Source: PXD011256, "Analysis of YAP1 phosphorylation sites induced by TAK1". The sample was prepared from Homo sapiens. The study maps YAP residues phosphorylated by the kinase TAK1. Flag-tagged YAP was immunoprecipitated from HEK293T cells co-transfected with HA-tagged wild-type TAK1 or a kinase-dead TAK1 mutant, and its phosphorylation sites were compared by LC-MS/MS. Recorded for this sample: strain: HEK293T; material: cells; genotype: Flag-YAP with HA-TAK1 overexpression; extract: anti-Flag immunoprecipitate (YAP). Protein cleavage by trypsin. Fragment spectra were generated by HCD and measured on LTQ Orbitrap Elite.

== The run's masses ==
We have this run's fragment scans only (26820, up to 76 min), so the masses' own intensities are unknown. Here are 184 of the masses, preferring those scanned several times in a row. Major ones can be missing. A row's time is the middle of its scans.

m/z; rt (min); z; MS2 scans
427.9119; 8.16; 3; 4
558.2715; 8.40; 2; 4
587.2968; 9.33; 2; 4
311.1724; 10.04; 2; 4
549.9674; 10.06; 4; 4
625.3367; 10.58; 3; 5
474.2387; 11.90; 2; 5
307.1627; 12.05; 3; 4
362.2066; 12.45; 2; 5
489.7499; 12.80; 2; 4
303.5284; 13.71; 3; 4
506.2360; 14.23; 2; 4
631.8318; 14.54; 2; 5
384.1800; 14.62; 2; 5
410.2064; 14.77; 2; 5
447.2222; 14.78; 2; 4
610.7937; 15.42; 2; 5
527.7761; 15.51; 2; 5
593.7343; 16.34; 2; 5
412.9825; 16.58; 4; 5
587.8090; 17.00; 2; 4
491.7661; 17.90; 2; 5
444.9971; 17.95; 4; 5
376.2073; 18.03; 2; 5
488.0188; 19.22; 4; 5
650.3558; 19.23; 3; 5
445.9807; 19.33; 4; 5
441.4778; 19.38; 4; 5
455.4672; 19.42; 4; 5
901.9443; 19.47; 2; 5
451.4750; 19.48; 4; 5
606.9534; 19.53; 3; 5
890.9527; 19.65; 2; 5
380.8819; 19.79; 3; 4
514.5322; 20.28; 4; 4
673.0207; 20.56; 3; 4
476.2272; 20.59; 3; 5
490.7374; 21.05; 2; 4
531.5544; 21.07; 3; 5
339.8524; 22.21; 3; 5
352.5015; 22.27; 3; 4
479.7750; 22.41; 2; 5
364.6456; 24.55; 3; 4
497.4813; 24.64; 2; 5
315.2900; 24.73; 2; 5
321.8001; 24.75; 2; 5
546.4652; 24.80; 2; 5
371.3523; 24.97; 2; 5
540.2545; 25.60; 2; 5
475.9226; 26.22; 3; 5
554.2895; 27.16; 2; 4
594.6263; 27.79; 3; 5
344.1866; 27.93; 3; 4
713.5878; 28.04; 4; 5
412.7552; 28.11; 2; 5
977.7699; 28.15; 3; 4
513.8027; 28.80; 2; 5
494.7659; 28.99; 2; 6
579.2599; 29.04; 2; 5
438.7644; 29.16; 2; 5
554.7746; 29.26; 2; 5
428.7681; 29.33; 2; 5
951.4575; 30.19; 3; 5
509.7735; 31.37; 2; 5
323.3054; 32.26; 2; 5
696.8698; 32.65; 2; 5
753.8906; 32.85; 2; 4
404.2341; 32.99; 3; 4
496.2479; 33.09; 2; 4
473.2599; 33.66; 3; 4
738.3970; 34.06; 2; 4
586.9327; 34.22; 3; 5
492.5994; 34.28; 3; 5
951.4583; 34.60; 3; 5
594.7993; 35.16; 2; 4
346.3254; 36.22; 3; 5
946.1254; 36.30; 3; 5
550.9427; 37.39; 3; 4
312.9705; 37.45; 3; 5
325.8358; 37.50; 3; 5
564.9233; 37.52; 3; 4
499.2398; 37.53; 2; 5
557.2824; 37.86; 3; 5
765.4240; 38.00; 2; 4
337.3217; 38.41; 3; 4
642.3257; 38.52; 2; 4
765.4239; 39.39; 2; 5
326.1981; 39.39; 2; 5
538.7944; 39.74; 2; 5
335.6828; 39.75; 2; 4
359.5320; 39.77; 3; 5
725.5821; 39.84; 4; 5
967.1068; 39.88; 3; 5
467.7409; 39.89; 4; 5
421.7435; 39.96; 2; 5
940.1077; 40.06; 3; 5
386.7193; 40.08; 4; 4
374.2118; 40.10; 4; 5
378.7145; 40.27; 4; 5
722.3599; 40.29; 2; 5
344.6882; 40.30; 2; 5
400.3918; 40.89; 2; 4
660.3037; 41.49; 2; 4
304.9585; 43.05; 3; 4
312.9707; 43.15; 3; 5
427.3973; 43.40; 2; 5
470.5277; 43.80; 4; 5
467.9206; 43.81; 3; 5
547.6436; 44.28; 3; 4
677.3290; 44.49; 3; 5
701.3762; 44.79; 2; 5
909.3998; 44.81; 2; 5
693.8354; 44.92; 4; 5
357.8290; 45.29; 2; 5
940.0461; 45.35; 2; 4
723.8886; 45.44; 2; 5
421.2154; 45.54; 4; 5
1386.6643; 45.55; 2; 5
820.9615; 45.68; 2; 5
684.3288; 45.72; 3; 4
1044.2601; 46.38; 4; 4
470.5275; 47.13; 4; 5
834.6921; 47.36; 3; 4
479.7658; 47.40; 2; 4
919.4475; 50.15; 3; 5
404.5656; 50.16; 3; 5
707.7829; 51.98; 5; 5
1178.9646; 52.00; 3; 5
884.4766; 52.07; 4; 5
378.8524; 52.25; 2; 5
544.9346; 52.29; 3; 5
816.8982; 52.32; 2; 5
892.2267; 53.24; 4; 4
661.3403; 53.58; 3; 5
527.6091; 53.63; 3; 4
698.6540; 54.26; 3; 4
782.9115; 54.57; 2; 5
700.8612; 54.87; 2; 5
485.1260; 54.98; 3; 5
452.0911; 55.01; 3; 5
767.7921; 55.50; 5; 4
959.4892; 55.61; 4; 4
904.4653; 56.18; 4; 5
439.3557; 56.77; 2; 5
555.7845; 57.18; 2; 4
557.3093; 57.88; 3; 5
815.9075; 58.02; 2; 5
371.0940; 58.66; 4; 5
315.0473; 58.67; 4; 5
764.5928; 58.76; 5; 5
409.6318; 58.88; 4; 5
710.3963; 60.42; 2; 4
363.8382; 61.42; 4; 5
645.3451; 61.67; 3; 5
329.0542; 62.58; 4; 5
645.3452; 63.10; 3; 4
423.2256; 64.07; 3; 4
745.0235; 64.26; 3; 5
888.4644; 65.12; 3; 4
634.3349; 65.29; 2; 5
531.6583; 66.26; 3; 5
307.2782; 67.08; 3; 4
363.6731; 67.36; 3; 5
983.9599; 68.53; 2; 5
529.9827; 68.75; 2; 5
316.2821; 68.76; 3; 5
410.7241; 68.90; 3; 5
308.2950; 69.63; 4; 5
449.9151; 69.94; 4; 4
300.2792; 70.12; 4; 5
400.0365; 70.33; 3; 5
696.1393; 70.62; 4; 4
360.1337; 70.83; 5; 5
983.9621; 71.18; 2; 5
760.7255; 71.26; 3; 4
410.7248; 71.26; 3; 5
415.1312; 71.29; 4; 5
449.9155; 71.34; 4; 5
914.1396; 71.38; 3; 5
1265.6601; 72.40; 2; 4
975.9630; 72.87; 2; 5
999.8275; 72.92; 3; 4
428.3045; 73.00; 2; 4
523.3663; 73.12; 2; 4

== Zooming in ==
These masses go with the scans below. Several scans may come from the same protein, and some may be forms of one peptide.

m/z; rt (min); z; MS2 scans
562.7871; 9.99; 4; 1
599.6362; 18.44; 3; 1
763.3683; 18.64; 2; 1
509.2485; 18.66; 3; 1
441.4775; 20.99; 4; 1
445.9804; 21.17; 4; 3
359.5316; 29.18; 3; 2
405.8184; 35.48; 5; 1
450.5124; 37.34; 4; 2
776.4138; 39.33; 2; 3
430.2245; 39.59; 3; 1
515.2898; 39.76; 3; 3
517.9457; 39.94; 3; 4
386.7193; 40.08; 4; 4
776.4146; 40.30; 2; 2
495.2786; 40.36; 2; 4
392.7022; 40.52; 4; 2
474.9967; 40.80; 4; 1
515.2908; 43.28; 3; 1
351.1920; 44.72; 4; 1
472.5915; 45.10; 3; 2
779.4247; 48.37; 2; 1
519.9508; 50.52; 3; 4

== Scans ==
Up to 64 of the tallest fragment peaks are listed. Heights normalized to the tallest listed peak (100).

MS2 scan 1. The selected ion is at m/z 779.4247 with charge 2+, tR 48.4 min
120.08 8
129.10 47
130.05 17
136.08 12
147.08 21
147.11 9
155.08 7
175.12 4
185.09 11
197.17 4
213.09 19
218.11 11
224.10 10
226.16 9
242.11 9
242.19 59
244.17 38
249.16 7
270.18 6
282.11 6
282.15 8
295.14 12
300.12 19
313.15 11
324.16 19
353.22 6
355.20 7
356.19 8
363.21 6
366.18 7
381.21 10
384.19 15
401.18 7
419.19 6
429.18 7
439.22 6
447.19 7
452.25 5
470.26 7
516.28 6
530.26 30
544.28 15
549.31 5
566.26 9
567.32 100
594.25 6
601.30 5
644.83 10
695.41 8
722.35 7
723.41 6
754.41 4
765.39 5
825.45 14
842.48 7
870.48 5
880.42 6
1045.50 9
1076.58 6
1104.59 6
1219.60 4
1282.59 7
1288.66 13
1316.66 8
Peak assignments: {"y5": 567.32, "a2": 242.19, "a1": 129.10, "y2": 244.17, "int(PPE)": 324.16, "int(PD)": 213.09, "int(PDS)": 300.12, "y7-NH3": 825.45, "y11": 1288.66, "int(PD-CO)": 185.09, "y11²⁺": 644.83, "y2-H2O": 226.16, "y1": 147.11, "immonium F": 120.08, "y6": 695.41, "y7": 842.48, "y3-H2O": 355.20, "int(PDSF)": 447.19, "y4": 470.26, "int(PDSFFK)": 722.35, "y9": 1076.58, "b2": 270.18, "int(PDS-H2O)": 282.11, "y5-H2O": 549.31, "y4-H2O": 452.25}
Top candidate: K[Formyl]LPDSFFKPPEPK (0.85)

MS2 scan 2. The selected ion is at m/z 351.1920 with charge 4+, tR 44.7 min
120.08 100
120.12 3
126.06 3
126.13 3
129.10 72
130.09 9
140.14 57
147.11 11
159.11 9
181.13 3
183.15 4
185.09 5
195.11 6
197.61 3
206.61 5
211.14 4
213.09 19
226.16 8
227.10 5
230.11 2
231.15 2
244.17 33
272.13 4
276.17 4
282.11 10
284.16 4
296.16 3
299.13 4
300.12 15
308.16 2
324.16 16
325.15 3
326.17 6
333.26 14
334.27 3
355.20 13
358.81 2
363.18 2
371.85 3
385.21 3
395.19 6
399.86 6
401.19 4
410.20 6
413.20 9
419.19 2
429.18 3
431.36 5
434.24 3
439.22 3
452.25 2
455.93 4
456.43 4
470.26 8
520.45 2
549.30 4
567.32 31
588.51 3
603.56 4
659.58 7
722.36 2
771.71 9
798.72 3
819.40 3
Against scan 1, the neutral mass is about 156.10 Da lighter. The peaks in common include that scan's y1, y2, y4 and y5.
Peak assignments: {"immonium F": 120.08, "y1-H2O": 129.10, "y2": 244.17, "y5": 567.32, "int(PD)": 213.09, "int(PPE)": 324.16, "int(PDS)": 300.12, "y3-H2O": 355.20, "y1": 147.11, "int(PDS-H2O)": 282.11, "b4": 413.20, "y1-NH3": 130.09, "y4": 470.26, "y2-H2O": 226.16, "int(PP)": 195.11, "b4-H2O": 395.19, "b3": 326.17, "int(PD-CO)": 185.09, "int(PE)": 227.10, "a2": 183.15, "y5²⁺": 284.16, "int(FK)": 276.17, "b2": 211.14, "y5-H2O": 549.30, "a4": 385.21, "y4-H2O": 452.25, "b3-H2O": 308.16, "int(PDSFFK)": 722.36}
Top candidate: LPDSFFKPPEPK (0.99)

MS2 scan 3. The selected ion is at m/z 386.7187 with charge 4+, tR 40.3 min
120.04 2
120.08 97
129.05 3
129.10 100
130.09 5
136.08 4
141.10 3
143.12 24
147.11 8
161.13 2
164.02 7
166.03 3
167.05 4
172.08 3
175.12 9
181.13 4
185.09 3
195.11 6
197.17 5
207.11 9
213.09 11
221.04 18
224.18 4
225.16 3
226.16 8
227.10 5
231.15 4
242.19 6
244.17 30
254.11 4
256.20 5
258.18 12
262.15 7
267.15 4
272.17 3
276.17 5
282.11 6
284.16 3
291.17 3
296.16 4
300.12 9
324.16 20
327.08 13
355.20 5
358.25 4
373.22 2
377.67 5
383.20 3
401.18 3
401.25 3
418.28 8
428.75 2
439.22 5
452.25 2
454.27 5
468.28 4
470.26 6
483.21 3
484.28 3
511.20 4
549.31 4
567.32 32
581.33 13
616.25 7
Relative to scan 1, this peptide measures about 13.99 Da lighter. The peaks in common include scan 1's y1, y2, y4 and y5.
Peak assignments: {"y1-H2O": 129.10, "immonium F": 120.08, "y5": 567.32, "y2": 244.17, "int(PPE)": 324.16, "int(PDS)": 300.12, "y2-H2O": 226.16, "y1": 147.11, "b5-H2O²⁺": 262.15, "b2": 242.19, "int(PDS-H2O)": 282.11, "y4": 470.26, "y1-NH3": 130.09, "y3-H2O": 355.20, "b4": 454.27, "b2-H2O": 224.18, "y5-H2O": 549.31, "y5²⁺": 284.16, "b2-NH3": 225.16, "y4-H2O": 452.25, "y7²⁺": 428.75}
Top candidate: KLPDSFFK[Methyl]PPEPK (0.75) / KLPD[Methyl]SFFKPPEPK (0.10)

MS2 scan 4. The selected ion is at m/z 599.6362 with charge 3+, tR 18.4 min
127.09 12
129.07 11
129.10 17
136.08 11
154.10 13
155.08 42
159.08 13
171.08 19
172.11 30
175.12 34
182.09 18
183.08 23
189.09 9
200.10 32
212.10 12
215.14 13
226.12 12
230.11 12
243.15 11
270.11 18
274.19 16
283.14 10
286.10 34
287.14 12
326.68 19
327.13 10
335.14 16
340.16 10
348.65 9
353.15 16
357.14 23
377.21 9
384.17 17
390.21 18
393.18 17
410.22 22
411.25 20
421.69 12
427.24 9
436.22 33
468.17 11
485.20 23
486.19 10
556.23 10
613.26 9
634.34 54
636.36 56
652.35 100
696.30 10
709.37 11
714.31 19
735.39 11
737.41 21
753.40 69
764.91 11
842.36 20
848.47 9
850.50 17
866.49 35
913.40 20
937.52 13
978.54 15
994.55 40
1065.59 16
Peak assignments: {"y5": 652.35, "y6": 753.40, "y9": 994.55, "y7": 866.49, "y1": 175.12, "b2": 200.10, "a2": 172.11, "b5-H2O": 485.20, "b2-NH3": 183.08, "y3-NH3": 410.22, "b10-H2O": 842.36, "b11-H2O": 913.40, "int(ST-H2O)": 171.08, "y5²⁺": 326.68, "b8-H2O": 714.31, "b2-H2O": 182.09, "b3-NH3": 270.11, "y2": 274.19, "y10": 1065.59, "y8": 937.52, "int(AS)": 159.08, "int(LT)": 215.14, "int(AGT-H2O)": 212.10, "int(PQ)": 226.12, "b3": 287.14, "int(AGT)": 230.11, "y6-H2O": 735.39, "int(AG)": 129.07, "b6-H2O": 556.23, "y3": 427.24, "int(ST)": 189.09, "y7-H2O": 848.47, "b7-H2O": 613.26, "y6²⁺": 377.21}
Top candidate: QASTDAGTAGALTPQH[Oxidation]VR (0.70)

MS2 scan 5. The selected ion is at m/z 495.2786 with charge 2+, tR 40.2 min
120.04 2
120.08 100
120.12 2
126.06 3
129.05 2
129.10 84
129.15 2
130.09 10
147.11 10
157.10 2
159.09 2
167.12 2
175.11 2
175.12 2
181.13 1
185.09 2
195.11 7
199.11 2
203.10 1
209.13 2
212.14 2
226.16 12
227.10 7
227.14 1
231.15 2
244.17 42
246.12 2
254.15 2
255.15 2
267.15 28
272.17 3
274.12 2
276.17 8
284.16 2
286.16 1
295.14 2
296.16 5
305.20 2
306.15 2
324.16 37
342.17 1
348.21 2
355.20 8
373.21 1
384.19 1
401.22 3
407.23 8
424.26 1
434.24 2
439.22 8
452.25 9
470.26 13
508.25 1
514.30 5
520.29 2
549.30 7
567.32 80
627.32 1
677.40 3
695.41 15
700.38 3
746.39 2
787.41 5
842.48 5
Compared with scan 2, this peptide measures about 412.20 Da lighter. Shared peaks include scan 2's y1, y2, y4, y5 and y5²⁺.
Peak assignments: {"immonium F": 120.08, "y1-H2O": 129.10, "y5": 567.32, "y2": 244.17, "int(PPE)": 324.16, "a2": 267.15, "y6": 695.41, "y4": 470.26, "y2-H2O": 226.16, "y1": 147.11, "y1-NH3": 130.09, "y4-H2O": 452.25, "y3-H2O": 355.20, "int(FK)": 276.17, "int(PE)": 227.10, "y5-H2O": 549.30, "int(PP)": 195.11, "y7": 842.48, "y6-H2O": 677.40, "b2": 295.14, "y5²⁺": 284.16, "int(PPE-H2O)": 306.15, "b4": 520.29, "int(PE-CO)": 199.11, "b6": 746.39, "int(PP-CO)": 167.12, "y6²⁺": 348.21, "y3": 373.21, "y2-NH3": 227.14}
Top candidate: FFKPPEPK (0.99)

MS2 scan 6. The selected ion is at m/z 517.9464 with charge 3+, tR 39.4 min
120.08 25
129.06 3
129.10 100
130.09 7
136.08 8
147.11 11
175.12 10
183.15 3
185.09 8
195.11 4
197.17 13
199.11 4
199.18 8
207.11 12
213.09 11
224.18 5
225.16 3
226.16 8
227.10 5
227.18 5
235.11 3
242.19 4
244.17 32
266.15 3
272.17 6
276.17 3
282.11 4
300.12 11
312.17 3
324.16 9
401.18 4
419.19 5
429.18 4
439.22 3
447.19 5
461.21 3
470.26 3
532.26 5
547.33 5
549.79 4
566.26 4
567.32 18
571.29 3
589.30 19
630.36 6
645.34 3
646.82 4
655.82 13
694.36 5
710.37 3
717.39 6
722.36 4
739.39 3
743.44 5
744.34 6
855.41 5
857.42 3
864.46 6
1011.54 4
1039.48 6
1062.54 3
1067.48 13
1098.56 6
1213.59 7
Relative to scan 2, this peptide measures about 150.08 Da heavier. The peaks in common include scan 2's y1 and y2. Shifted by that mass: scan 2's y5 to 717.39 (y6 here).
Peak assignments: {"y1-H2O": 129.10, "y2": 244.17, "immonium F": 120.08, "y5": 589.30, "y11²⁺": 655.82, "int(PDS)": 300.12, "y1": 147.11, "y2-H2O": 226.16, "y1-NH3": 130.09, "y10": 1213.59, "y7": 864.46, "y6": 717.39, "y9": 1098.56, "b2-H2O": 224.18, "int(PDSF)": 447.19, "b12-H2O²⁺": 694.36, "int(PDS-H2O)": 282.11, "b2": 242.19, "y9²⁺": 549.79, "int(PDSFFK)": 722.36, "y11-H2O²⁺": 646.82, "y8": 1011.54, "b2-NH3": 225.16, "y5-H2O": 571.29}
Top candidate: KLPDSFFKPPEPK, carrying a sodium ion in place of a proton (+21.982 Da) at an undetermined site (0.90)

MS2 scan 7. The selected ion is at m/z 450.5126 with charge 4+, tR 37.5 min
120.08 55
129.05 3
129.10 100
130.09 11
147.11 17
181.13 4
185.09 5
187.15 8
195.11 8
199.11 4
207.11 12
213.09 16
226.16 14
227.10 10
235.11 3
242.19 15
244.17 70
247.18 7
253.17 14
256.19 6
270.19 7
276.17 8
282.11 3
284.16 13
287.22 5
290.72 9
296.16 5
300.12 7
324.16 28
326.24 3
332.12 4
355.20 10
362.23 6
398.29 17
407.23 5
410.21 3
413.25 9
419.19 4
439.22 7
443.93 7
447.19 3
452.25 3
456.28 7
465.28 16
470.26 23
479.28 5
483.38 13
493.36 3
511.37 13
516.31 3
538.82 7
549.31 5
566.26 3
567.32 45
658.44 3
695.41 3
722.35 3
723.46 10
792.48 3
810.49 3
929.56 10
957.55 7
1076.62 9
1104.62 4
Against scan 2, the neutral mass is about 397.28 Da heavier. The peaks in common include that scan's y1, y2, y4, y5 and y5²⁺. Moved by the same mass: scan 2's b3 to 723.46 (b6 here).
Peak assignments: {"y1-H2O": 129.10, "y2": 244.17, "immonium F": 120.08, "y5": 567.32, "int(PPE)": 324.16, "y4": 470.26, "b3": 398.29, "y1": 147.11, "int(PD)": 213.09, "y2-H2O": 226.16, "b2-NH3": 253.17, "a4": 483.38, "y5²⁺": 284.16, "b4": 511.37, "int(SF-CO)": 207.11, "y1-NH3": 130.09, "y3-H2O": 355.20, "a8": 929.56, "b6": 723.46, "int(PE)": 227.10, "a9": 1076.62, "int(PP)": 195.11, "int(FK)": 276.17, "b2": 270.19, "int(PDS)": 300.12, "b4-H2O²⁺": 247.18, "b8": 957.55, "b11³⁺": 443.93, "b6²⁺": 362.23, "b4²⁺": 256.19, "b8²⁺": 479.28, "y5-H2O": 549.31, "int(PD-CO)": 185.09, "b9": 1104.62, "int(PE-CO)": 199.11, "y4-H2O": 452.25, "int(SF)": 235.11, "int(PDSF)": 447.19, "int(PDS-H2O)": 282.11, "b4-H2O": 493.36, "int(PDSFFK)": 722.35, "y6": 695.41, "b7-H2O": 792.48}
Top candidate: LRKLPDSFFKPPEPK (0.99)

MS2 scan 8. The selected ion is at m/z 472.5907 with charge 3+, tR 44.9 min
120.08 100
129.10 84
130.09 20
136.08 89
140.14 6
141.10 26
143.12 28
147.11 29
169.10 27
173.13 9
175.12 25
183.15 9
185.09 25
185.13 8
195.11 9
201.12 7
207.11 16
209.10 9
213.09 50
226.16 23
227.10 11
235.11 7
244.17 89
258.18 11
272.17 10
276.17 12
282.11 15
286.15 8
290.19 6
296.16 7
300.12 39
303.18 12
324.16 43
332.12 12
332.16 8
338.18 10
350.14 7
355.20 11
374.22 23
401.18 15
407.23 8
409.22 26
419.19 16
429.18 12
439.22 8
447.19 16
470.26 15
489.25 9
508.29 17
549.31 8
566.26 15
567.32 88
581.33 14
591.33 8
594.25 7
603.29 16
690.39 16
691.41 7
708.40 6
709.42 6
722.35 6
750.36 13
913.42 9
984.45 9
Peak assignments: {"immonium F": 120.08, "y2": 244.17, "y5": 567.32, "y1-H2O": 129.10, "int(PPE)": 324.16, "int(PDS)": 300.12, "y1": 147.11, "y2-H2O": 226.16, "y1-NH3": 130.09, "int(PDSF)": 447.19, "y4": 470.26, "int(PDS-H2O)": 282.11, "int(DSF-H2O)": 332.12, "y3-H2O": 355.20, "a2": 183.15, "y5-H2O": 549.31, "int(PDSFF)": 594.25, "int(DSF)": 350.14}
Top candidate: LPDSFFK[Methyl]PPEPK (0.35)

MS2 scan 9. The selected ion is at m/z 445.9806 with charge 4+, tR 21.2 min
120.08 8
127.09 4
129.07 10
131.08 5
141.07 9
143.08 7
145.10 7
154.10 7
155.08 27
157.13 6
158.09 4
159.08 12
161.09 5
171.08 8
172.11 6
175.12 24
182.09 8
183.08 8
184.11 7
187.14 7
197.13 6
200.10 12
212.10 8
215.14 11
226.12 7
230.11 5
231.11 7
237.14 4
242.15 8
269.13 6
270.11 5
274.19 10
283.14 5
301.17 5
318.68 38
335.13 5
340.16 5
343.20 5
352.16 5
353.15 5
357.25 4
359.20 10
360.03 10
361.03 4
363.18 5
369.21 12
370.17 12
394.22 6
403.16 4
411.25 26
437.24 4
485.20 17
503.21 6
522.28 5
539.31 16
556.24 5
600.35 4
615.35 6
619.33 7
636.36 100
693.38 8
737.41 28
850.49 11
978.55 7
Peak assignments: {"y5": 636.36, "y5²⁺": 318.68, "y6": 737.41, "y3": 411.25, "y1": 175.12, "b5-H2O": 485.20, "y4": 539.31, "b2": 200.10, "b4-H2O": 370.17, "int(AS)": 159.08, "y6²⁺": 369.21, "y7": 850.49, "int(LT)": 215.14, "y2": 274.19, "b2-NH3": 183.08, "int(GAL)": 242.15, "b2-H2O": 182.09, "int(AGT-H2O)": 212.10, "y9": 978.55, "int(PQ)": 226.12, "int(LT-CO)": 187.14, "y5-NH3": 619.33, "y3-NH3": 394.22, "b3-H2O": 269.13, "int(LT-H2O)": 197.13, "a2": 172.11, "b5": 503.21, "int(GALT)": 343.20, "y4-NH3": 522.28, "b3-NH3": 270.11, "int(AGT)": 230.11, "int(PQH)": 363.18, "b6-H2O": 556.24, "y1-NH3": 158.09, "int(HV)": 237.14}
Top candidate: QASTDAGTAGALTPQHVR (0.99)

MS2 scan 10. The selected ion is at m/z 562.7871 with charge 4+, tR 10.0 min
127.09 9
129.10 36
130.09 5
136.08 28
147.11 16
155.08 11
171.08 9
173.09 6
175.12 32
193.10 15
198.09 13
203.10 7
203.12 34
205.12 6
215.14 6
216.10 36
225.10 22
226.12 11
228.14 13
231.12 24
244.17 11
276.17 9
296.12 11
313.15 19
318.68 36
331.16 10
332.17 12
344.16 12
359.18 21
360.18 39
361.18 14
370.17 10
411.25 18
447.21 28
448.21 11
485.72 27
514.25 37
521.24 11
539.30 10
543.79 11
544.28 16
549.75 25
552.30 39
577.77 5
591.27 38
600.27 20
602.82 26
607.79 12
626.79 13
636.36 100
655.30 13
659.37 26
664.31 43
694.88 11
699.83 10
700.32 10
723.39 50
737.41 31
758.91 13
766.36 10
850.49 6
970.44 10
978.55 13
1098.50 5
Compared with scan 9, the neutral mass is about 467.23 Da heavier. Recurring here: that scan's y1, y3, y4, y5, y5²⁺, y6, y7 and y9. Moved by the same mass: that scan's b5 to 970.44 (b9 here).
Peak assignments: {"y5": 636.36, "b14²⁺": 664.31, "b12-H2O²⁺": 591.27, "y5²⁺": 318.68, "y1": 175.12, "y6": 737.41, "b9²⁺": 485.72, "b11²⁺": 549.75, "b2": 225.10, "b12²⁺": 600.27, "y3": 411.25, "b14-H2O²⁺": 655.30, "b13-H2O²⁺": 626.79, "y9": 978.55, "b10²⁺": 521.24, "b9": 970.44, "y4": 539.30, "b15²⁺": 699.83, "y7": 850.49, "b11": 1098.50}
Top candidate: SHSRQASTDAGTAGALTPQHVR (0.99)

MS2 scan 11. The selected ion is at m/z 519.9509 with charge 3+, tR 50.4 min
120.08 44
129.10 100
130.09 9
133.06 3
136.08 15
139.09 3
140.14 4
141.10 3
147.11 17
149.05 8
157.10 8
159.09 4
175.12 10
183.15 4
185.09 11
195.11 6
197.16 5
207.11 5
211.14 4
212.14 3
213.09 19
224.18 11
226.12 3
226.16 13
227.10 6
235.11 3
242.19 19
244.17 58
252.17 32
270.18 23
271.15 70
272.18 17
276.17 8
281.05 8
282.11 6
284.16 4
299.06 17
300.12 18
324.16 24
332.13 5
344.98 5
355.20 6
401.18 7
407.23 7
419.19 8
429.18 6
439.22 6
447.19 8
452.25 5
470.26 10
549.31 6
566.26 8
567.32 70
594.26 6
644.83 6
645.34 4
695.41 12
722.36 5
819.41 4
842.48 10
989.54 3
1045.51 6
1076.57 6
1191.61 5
Same neutral mass as scan 1, in a different charge state, but 2 min later. Recurring here: that scan's y1, y2, y4, y5, y6, y7, y9 and y11²⁺.
Peak assignments: {"a1": 129.10, "y5": 567.32, "y2": 244.17, "immonium F": 120.08, "b2-H2O": 252.17, "int(PPE)": 324.16, "b2": 270.18, "a2": 242.19, "int(PD)": 213.09, "int(PDS)": 300.12, "y1": 147.11, "y2-H2O": 226.16, "y6": 695.41, "int(PD-CO)": 185.09, "y4": 470.26, "y7": 842.48, "y1-NH3": 130.09, "int(PDSF)": 447.19, "int(FK)": 276.17, "int(PP)": 195.11, "y5-H2O": 549.31, "y3-H2O": 355.20, "int(PDS-H2O)": 282.11, "int(PE)": 227.10, "y9": 1076.57, "int(PDSFF)": 594.26, "y11²⁺": 644.83, "int(PDSFFK)": 722.36, "y4-H2O": 452.25, "int(SF-CO)": 207.11, "y10": 1191.61, "y5²⁺": 284.16, "int(LP-CO)": 183.15, "int(LP)": 211.14, "int(SF)": 235.11, "y8": 989.54}
Top candidate: K[Formyl]LPDSFFKPPEPK (0.55) / [Formyl]-KLPDSFFKPPEPK (0.30)

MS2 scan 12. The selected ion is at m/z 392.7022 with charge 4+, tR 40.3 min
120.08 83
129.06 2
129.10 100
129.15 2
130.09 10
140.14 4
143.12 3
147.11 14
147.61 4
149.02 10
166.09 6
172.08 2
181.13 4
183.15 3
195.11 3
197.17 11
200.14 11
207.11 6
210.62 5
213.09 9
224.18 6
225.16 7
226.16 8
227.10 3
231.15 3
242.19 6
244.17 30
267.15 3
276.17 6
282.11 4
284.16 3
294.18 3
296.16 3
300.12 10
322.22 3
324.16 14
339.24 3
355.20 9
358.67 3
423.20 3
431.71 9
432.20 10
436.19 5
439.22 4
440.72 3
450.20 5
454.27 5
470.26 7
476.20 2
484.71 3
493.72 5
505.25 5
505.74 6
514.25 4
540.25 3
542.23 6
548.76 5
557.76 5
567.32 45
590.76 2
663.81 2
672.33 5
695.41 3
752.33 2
Peak assignments: nothing assigned
Top candidate: no confident match

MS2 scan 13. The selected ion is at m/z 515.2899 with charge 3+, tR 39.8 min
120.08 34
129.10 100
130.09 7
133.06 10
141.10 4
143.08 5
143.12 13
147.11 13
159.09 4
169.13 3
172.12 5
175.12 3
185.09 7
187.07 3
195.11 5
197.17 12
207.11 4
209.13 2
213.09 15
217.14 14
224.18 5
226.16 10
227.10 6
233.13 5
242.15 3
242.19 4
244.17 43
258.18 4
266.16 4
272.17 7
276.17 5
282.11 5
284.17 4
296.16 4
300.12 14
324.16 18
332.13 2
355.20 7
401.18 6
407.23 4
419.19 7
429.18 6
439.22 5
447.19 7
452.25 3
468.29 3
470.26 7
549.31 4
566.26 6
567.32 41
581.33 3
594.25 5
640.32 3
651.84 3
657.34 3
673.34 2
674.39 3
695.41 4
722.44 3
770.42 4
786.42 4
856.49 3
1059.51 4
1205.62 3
Compared with scan 6, the neutral mass is about 7.97 Da lighter. The peaks in common include scan 6's b2, y1 and y2. Shifted by that mass, divided by the ion's charge: that scan's y10 to 1205.62, y11²⁺ to 651.84.
Peak assignments: {"y1-H2O": 129.10, "y2": 244.17, "y5": 567.32, "immonium F": 120.08, "int(PPE)": 324.16, "y1": 147.11, "y2-H2O": 226.16, "y4": 470.26, "y1-NH3": 130.09, "y3-H2O": 355.20, "b2-H2O": 224.18, "y5-H2O": 549.31, "b2": 242.19, "y6": 695.41, "y11²⁺": 651.84, "y4-H2O": 452.25, "y10": 1205.62}
Top candidate: KLPD[Methyl]SFFKPPEPK (0.75) / KLPDSFFK[Methyl]PPEPK (0.10)

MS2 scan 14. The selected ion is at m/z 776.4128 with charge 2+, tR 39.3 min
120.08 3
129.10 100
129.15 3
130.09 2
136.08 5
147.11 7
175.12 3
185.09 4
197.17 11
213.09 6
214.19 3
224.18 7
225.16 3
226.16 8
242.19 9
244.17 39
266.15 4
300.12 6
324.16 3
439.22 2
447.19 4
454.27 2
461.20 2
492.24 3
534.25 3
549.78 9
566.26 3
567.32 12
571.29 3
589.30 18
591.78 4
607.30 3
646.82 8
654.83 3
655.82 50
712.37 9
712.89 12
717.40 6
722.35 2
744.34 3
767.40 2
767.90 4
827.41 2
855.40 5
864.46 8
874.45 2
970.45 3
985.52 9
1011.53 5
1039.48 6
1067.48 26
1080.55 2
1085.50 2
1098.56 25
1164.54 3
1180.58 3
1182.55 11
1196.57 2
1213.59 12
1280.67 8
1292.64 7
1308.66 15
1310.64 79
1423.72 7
The same neutral mass as scan 6, at another charge and at about the same time. Shared peaks include scan 6's y5, y6, y7, y8, y9, y9²⁺, y10 and y11²⁺.
Peak assignments: {"y1-H2O": 129.10, "y11": 1310.64, "y11²⁺": 655.82, "y2": 244.17, "y9": 1098.56, "y5": 589.30, "b11": 1308.66, "y10": 1213.59, "b2": 242.19, "y12²⁺": 712.37, "y9²⁺": 549.78, "y11-H2O²⁺": 646.82, "y7": 864.46, "y2-H2O": 226.16, "a11": 1280.67, "y11-H2O": 1292.64, "y1": 147.11, "y12": 1423.72, "b2-H2O": 224.18, "int(PD)": 213.09, "y6": 717.40, "int(PDS)": 300.12, "y8": 1011.53, "int(PD-CO)": 185.09, "int(PDSF)": 447.19, "prec-NH3²⁺": 767.90, "y10²⁺": 607.30, "y4": 492.24, "b2-NH3": 225.16, "a2": 214.19, "b11²⁺": 654.83, "immonium F": 120.08, "y5-H2O": 571.29, "int(PDSFFK)": 722.35, "prec-H2O²⁺": 767.40, "y9-H2O": 1080.55, "y1-NH3": 130.09, "b4": 454.27, "y10-NH3": 1196.57}
Top candidate: KLPDSFFKPPEPK with a sodium ion in place of a proton (+21.982 Da) (unlocalised) (0.90)

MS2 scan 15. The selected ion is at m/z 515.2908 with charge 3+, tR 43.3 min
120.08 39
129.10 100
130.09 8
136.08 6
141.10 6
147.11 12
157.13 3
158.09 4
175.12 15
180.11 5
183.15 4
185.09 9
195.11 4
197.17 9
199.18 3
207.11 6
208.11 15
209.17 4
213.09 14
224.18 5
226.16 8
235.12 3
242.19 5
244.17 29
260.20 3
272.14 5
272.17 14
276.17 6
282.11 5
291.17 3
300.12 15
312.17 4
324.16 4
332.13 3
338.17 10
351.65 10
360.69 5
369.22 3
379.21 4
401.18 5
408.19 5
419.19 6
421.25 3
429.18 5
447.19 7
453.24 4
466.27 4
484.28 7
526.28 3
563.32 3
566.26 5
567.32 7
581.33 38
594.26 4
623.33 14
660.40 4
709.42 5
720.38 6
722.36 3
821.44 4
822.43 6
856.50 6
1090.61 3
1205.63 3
Against scan 14, this peptide measures about 7.96 Da lighter. Shared peaks include scan 14's b2, y1 and y2. Moved by the same mass: that scan's y4 to 484.28, y5 to 581.33, y6 to 709.42, y7 to 856.50, y9 to 1090.61.
Peak assignments: {"y1-H2O": 129.10, "immonium F": 120.08, "y5": 581.33, "y2": 244.17, "int(PDS)": 300.12, "y1": 147.11, "int(PPE[Methyl])": 338.17, "y2-H2O": 226.16, "y1-NH3": 130.09, "y4": 484.28, "int(PDSF)": 447.19, "y7": 856.50, "int(PDS-H2O)": 282.11, "y6": 709.42, "b2-H2O": 224.18, "b2": 242.19, "y4-H2O": 466.27, "int(PDSFF)": 594.26, "y10": 1205.63, "y5²⁺": 291.17, "y9": 1090.61, "y3-H2O": 369.22, "y5-H2O": 563.32}
Top candidate: KLPDSFFKPPE[Methyl]PK (0.90)

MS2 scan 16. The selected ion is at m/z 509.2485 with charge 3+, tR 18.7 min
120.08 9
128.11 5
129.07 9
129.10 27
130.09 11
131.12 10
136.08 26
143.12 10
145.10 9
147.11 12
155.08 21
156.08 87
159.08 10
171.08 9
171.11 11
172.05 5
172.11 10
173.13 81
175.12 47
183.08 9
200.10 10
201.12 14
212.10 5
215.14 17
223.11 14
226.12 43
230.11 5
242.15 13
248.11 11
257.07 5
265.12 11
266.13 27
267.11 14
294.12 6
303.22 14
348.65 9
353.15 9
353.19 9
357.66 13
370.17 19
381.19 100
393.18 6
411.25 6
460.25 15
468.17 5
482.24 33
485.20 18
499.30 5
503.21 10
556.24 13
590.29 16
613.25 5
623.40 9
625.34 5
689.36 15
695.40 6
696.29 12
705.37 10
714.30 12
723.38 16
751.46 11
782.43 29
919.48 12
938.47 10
Compared with scan 9, the neutral mass is about 255.17 Da lighter. The peaks in common include that scan's b2 and b5. Moved by the same mass: scan 9's y3 to 156.08 (y1 here), y5 to 381.19 (y3 here), y6 to 482.24 (y4 here), y9 to 723.38 (y7 here).
Peak assignments: {"y3": 381.19, "y1": 156.08, "y4": 482.24, "y2-H2O": 266.13, "b4-H2O": 370.17, "b5-H2O": 485.20, "y7": 723.38, "y2-NH3": 267.11, "int(GAL)": 242.15, "b6-H2O": 556.24, "b8-H2O": 714.30, "b2": 200.10, "a2": 172.11, "y7-H2O": 705.37, "b5": 503.21, "y7-H2O²⁺": 353.19, "b2-NH3": 183.08, "b7-H2O": 613.25, "int(AGT)": 230.11, "int(AGT-H2O)": 212.10}
Top candidate: QASTDAGTAGALTPQH (0.90)

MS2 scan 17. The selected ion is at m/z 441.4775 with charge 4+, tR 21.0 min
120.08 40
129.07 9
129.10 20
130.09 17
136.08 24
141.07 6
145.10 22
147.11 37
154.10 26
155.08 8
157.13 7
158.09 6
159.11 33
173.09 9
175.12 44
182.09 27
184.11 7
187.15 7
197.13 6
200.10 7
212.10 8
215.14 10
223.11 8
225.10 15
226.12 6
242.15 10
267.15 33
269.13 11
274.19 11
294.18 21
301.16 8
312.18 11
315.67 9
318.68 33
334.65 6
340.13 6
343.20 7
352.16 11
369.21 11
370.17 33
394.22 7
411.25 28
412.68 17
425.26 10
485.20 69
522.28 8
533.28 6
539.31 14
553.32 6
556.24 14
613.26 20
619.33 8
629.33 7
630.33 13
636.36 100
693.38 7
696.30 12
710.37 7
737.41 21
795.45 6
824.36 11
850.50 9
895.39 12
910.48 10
Relative to scan 9, this peptide measures about 18.01 Da lighter. Recurring here: scan 9's y2, y3, y4, y5, y5²⁺, y6, y6²⁺ and y7.
Peak assignments: {"y5": 636.36, "b5-H2O": 485.20, "y1": 175.12, "y5²⁺": 318.68, "b4-H2O": 370.17, "y3": 411.25, "b2-H2O": 182.09, "y6": 737.41, "b7-H2O": 613.26, "y4": 539.31, "b6-H2O": 556.24, "b8-H2O": 696.30, "b11-H2O": 895.39, "y6²⁺": 369.21, "b3-H2O": 269.13, "b10-H2O": 824.36, "y2": 274.19, "int(LT)": 215.14, "int(GAL)": 242.15, "int(AG)": 129.07, "y7": 850.50, "y4-NH3": 522.28, "y5-NH3": 619.33, "int(T[Dehydrated]A)": 155.08, "int(AGT[Dehydrated])": 212.10, "y3-NH3": 394.22, "b2": 200.10, "int(GALT)": 343.20, "int(LT-CO)": 187.15, "int(PQ)": 226.12, "int(LT-H2O)": 197.13, "int(GT[Dehydrated])": 141.07, "y1-NH3": 158.09}
Top candidate: QASTDAGT[Dehydrated]AGALTPQHVR (0.50) / QAST[Dehydrated]DAGTAGALTPQHVR (0.15) / QAS[Dehydrated]TDAGTAGALTPQHVR (0.10) / QASTD[Dehydrated]AGTAGALTPQHVR (0.10)

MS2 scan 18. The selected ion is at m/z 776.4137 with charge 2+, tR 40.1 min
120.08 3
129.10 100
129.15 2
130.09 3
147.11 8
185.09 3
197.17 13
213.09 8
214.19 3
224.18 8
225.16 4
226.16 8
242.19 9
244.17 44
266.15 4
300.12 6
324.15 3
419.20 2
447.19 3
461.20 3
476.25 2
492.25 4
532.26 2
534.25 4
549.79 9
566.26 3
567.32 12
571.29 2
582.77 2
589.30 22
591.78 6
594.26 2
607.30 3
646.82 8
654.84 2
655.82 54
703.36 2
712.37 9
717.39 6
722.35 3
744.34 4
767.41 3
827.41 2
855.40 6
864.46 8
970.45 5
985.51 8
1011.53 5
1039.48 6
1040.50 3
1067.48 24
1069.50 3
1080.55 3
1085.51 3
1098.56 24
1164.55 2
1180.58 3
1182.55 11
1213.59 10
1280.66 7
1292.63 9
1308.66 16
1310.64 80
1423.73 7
The same precursor as scan 14. Shared peaks include scan 14's y9, y9²⁺, y10, y10²⁺, y11, y11²⁺, y12 and y12²⁺.
Peak assignments: {"y1-H2O": 129.10, "y11": 1310.64, "y11²⁺": 655.82, "y2": 244.17, "y9": 1098.56, "y5": 589.30, "b11": 1308.66, "y10": 1213.59, "y11-H2O": 1292.63, "y9²⁺": 549.79, "b2": 242.19, "y12²⁺": 712.37, "b2-H2O": 224.18, "int(PD)": 213.09, "y7": 864.46, "y2-H2O": 226.16, "y1": 147.11, "y11-H2O²⁺": 646.82, "a11": 1280.66, "y12": 1423.73, "y6": 717.39, "int(PDS)": 300.12, "y8": 1011.53, "y4": 492.25, "b2-NH3": 225.16, "a2": 214.19, "int(PDSF)": 447.19, "int(PD-CO)": 185.09, "y10²⁺": 607.30, "prec-H2O²⁺": 767.41, "immonium F": 120.08, "y9-H2O": 1080.55, "int(PDSFFK)": 722.35, "y1-NH3": 130.09, "b11²⁺": 654.84, "y5-H2O": 571.29, "b12²⁺": 703.36, "int(PDSFF)": 594.26}
Top candidate: KLPDSFFKPPEPK, carrying a sodium ion in place of a proton (+21.982 Da) at an undetermined site (0.90)

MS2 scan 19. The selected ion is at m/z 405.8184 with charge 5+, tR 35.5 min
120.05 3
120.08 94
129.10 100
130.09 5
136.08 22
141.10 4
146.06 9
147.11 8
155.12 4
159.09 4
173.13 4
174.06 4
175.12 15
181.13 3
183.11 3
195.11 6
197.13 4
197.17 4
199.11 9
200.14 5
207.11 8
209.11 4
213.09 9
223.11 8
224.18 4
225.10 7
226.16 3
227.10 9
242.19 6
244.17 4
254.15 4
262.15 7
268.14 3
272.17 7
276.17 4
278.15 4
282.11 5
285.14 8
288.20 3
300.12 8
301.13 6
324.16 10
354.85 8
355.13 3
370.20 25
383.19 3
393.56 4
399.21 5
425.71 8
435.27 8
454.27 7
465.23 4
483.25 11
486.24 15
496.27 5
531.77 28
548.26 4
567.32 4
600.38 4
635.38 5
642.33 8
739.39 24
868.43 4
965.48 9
Against scan 14, the neutral mass is about 473.24 Da heavier. The peaks in common include that scan's b2 and b4. Shifted by that mass: scan 14's y4 to 965.48 (y8 here).
Peak assignments: {"immonium F": 120.08, "y9²⁺": 531.77, "y6²⁺": 370.20, "y6": 739.39, "y4": 486.24, "y1": 175.12, "y8²⁺": 483.25, "int(PPE)": 324.16, "int(PD)": 213.09, "int(PE-CO)": 199.11, "int(PE)": 227.10, "y8": 965.48, "y9³⁺": 354.85, "int(PDS)": 300.12, "y5": 642.33, "y7-H2O²⁺": 425.71, "y2": 262.15, "int(SH)": 225.10, "b4": 454.27, "b2": 242.19, "int(PP)": 195.11, "y3": 399.21, "int(PDS-H2O)": 282.11, "int(FK)": 276.17, "int(PK[Formyl])": 254.15, "y7": 868.43, "b2-H2O": 224.18, "int(EPK[Formyl])": 383.19, "int(KP)": 226.16}
Top candidate: KLPDSFFKPPEPK[Formyl]SHSR (0.90)

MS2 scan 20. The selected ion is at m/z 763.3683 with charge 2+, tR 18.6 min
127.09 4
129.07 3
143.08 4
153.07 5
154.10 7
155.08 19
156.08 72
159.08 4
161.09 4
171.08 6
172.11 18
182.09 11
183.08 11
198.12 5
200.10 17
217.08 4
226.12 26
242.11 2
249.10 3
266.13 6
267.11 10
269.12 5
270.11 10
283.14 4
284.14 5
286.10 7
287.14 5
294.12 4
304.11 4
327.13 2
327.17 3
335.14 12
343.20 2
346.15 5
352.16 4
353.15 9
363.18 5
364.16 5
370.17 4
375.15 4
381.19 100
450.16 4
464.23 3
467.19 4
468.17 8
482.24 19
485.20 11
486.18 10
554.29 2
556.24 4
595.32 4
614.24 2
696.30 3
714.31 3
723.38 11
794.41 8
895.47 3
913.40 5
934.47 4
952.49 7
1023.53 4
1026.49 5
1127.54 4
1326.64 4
The same neutral mass as scan 16, at another charge and at about the same time. Shared peaks include that scan's b2, y1, y3, y4 and y7.
Peak assignments: {"y3": 381.19, "y1": 156.08, "int(PQ)": 226.12, "y4": 482.24, "a2": 172.11, "b2": 200.10, "b2-H2O": 182.09, "b2-NH3": 183.08, "y7": 723.38, "b5-H2O": 485.20, "y2-NH3": 267.11, "b5-NH3": 486.18, "b3-NH3": 270.11, "y8": 794.41, "y10": 952.49, "int(STD-H2O)": 286.10, "y2-H2O": 266.13, "b11-H2O": 913.40, "b3": 287.14, "b3-H2O": 269.12, "y3-H2O": 363.18, "b12-H2O": 1026.49, "y2": 284.14, "y3-NH3": 364.16, "int(PQ-CO)": 198.12, "y11": 1023.53, "int(TD)": 217.08, "int(AS)": 159.08, "b6-H2O": 556.24, "int(STD)": 304.11, "y14": 1326.64, "y10-H2O": 934.47, "int(ASTD)": 375.15, "y5": 595.32, "b4-H2O": 370.17, "b13-H2O": 1127.54, "int(TPQ)": 327.17, "b8-H2O": 714.31, "y4-H2O": 464.23, "int(AG)": 129.07, "y9": 895.47, "b7-NH3": 614.24, "int(GALT)": 343.20}
Top candidate: QASTDAGTAGALTPQH (0.99)

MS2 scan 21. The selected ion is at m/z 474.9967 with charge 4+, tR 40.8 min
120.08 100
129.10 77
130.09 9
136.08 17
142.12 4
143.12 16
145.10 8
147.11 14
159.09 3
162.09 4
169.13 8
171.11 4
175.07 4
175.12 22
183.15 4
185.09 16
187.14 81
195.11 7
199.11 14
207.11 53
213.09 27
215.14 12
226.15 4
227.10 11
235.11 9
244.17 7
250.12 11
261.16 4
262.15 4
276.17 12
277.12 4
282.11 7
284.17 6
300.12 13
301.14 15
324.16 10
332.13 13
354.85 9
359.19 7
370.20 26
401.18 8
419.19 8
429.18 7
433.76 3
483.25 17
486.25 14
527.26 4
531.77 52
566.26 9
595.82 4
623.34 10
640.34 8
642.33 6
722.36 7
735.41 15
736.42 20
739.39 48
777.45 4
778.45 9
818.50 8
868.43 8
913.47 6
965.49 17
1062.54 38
Relative to scan 19, this peptide measures about 128.10 Da lighter. Recurring here: that scan's y5, y6, y6²⁺, y7, y8, y8²⁺, y9²⁺ and y9³⁺.
Peak assignments: {"immonium F": 120.08, "y9²⁺": 531.77, "y6": 739.39, "y9": 1062.54, "y6²⁺": 370.20, "y1": 175.12, "y8": 965.49, "y8²⁺": 483.25, "y4": 486.25, "int(PDS)": 300.12, "int(PPE)": 324.16, "y4-NH3²⁺": 235.11, "y9³⁺": 354.85, "y7": 868.43, "int(PDS-H2O)": 282.11, "y6-NH3": 722.36, "y5": 642.33, "y10²⁺": 595.82, "a2": 183.15, "y2": 262.15}
Top candidate: LPDSFFKPPEPK[Formyl]SHSR (0.90)

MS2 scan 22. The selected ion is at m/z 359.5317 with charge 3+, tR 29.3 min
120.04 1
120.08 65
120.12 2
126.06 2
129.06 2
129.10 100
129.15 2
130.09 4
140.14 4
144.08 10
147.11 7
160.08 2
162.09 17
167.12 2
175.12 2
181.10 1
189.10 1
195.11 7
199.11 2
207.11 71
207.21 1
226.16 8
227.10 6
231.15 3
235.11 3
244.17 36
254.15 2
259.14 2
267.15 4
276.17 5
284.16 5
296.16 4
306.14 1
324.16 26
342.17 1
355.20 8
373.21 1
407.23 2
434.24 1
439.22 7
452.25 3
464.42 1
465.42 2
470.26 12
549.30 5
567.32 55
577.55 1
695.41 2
Against scan 5, the neutral mass is about 87.03 Da heavier. Recurring here: scan 5's y1, y2, y3, y4, y5, y5²⁺ and y6.
Peak assignments: {"y1-H2O": 129.10, "a2": 207.11, "immonium F": 120.08, "y5": 567.32, "y2": 244.17, "int(PPE)": 324.16, "y4": 470.26, "y3-H2O": 355.20, "y2-H2O": 226.16, "y1": 147.11, "int(PP)": 195.11, "int(PE)": 227.10, "int(FK)": 276.17, "y5-H2O": 549.30, "y5²⁺": 284.16, "y1-NH3": 130.09, "b2": 235.11, "y4-H2O": 452.25, "y6": 695.41, "int(PE-CO)": 199.11, "int(PP-CO)": 167.12, "int(PPE-H2O)": 306.14, "y3": 373.21}
Top candidate: SFFKPPEPK (0.99)

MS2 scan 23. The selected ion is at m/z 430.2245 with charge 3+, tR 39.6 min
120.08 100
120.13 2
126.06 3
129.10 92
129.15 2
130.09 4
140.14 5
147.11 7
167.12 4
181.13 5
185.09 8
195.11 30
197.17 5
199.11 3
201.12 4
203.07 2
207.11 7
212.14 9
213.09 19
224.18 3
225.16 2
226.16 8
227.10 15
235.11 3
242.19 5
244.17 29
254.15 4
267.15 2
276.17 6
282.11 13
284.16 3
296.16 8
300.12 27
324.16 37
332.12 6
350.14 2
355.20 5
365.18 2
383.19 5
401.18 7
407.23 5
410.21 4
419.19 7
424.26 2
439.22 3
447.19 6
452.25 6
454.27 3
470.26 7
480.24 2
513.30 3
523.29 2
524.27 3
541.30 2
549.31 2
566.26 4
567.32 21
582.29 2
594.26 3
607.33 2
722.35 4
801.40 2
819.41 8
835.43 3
Against scan 2, this peptide measures about 113.09 Da lighter. Recurring here: scan 2's y1, y2, y4, y5 and y5²⁺. Moved by the same mass: scan 2's b3 to 213.09 (b2 here), b4 to 300.12 (b3 here).
Peak assignments: {"immonium F": 120.08, "y1-H2O": 129.10, "int(PPE)": 324.16, "int(PP)": 195.11, "y2": 244.17, "b3": 300.12, "y5": 567.32, "b2": 213.09, "int(PE)": 227.10, "b3-H2O": 282.11, "b7": 819.41, "a2": 185.09, "y2-H2O": 226.16, "y4": 470.26, "int(SF-CO)": 207.11, "y1": 147.11, "a4": 419.19, "b4": 447.19, "int(FK)": 276.17, "y4-H2O": 452.25, "int(DSF-H2O)": 332.12, "y3-H2O": 355.20, "a5": 566.26, "b6": 722.35, "y1-NH3": 130.09, "b7²⁺": 410.21, "int(PP-CO)": 167.12, "y5²⁺": 284.16, "int(PE-CO)": 199.11, "b5": 594.26, "int(SF)": 235.11, "b7-H2O": 801.40, "int(DS)": 203.07, "y5-H2O": 549.31, "int(DSF)": 350.14}
Top candidate: PDSFFKPPEPK (0.99)

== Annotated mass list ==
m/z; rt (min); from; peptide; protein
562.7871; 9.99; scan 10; SHSRQASTDAGTAGALTPQHVR; YAP1
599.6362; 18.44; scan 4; QASTDAGTAGALTPQH[Oxidation]VR (uncertain); YAP1, if the peptide is right
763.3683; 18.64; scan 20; QASTDAGTAGALTPQH; YAP1
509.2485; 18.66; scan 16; QASTDAGTAGALTPQH; YAP1
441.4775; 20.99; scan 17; QASTDAGT[Dehydrated]AGALTPQHVR (site uncertain); YAP1
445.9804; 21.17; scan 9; QASTDAGTAGALTPQHVR; YAP1
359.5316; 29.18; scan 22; SFFKPPEPK; YAP1
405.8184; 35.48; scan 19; KLPDSFFKPPEPK[Formyl]SHSR; YAP1
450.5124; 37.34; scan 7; LRKLPDSFFKPPEPK; YAP1
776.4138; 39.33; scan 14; KLPDSFFKPPEPK, carrying a sodium ion in place of a proton (+21.982 Da) at an undetermined site; YAP1
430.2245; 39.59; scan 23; PDSFFKPPEPK; YAP1
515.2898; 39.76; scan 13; KLPD[Methyl]SFFKPPEPK (site uncertain); YAP1
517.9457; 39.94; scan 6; KLPDSFFKPPEPK and a sodium ion in place of a proton (+21.982 Da), position not fixed by the fragments; YAP1
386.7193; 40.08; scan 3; KLPDSFFK[Methyl]PPEPK (site uncertain); YAP1
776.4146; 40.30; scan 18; KLPDSFFKPPEPK and a sodium ion in place of a proton (+21.982 Da), position not fixed by the fragments; YAP1
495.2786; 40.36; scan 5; FFKPPEPK; YAP1
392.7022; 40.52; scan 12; not assigned; -
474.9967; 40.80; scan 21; LPDSFFKPPEPK[Formyl]SHSR; YAP1
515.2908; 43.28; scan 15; KLPDSFFKPPE[Methyl]PK; YAP1
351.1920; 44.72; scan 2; LPDSFFKPPEPK; YAP1
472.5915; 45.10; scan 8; LPDSFFK[Methyl]PPEPK (only a guess); YAP1, if the peptide is right
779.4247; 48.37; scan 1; K[Formyl]LPDSFFKPPEPK; YAP1
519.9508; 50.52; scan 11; K[Formyl]LPDSFFKPPEPK (site uncertain); YAP1

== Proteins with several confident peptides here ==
- Scans 1, 2, 3, 5, 6, 7, 9, 10, 11, 13, 14, 15, 16, 17, 18, 19, 20, 21, 22 and 23: 11 peptides of Transcriptional coactivator YAP1 (YAP1, P46937). These scans cover residues 88-124 of its 504 residues. Scans 4 and 8 may belong here too.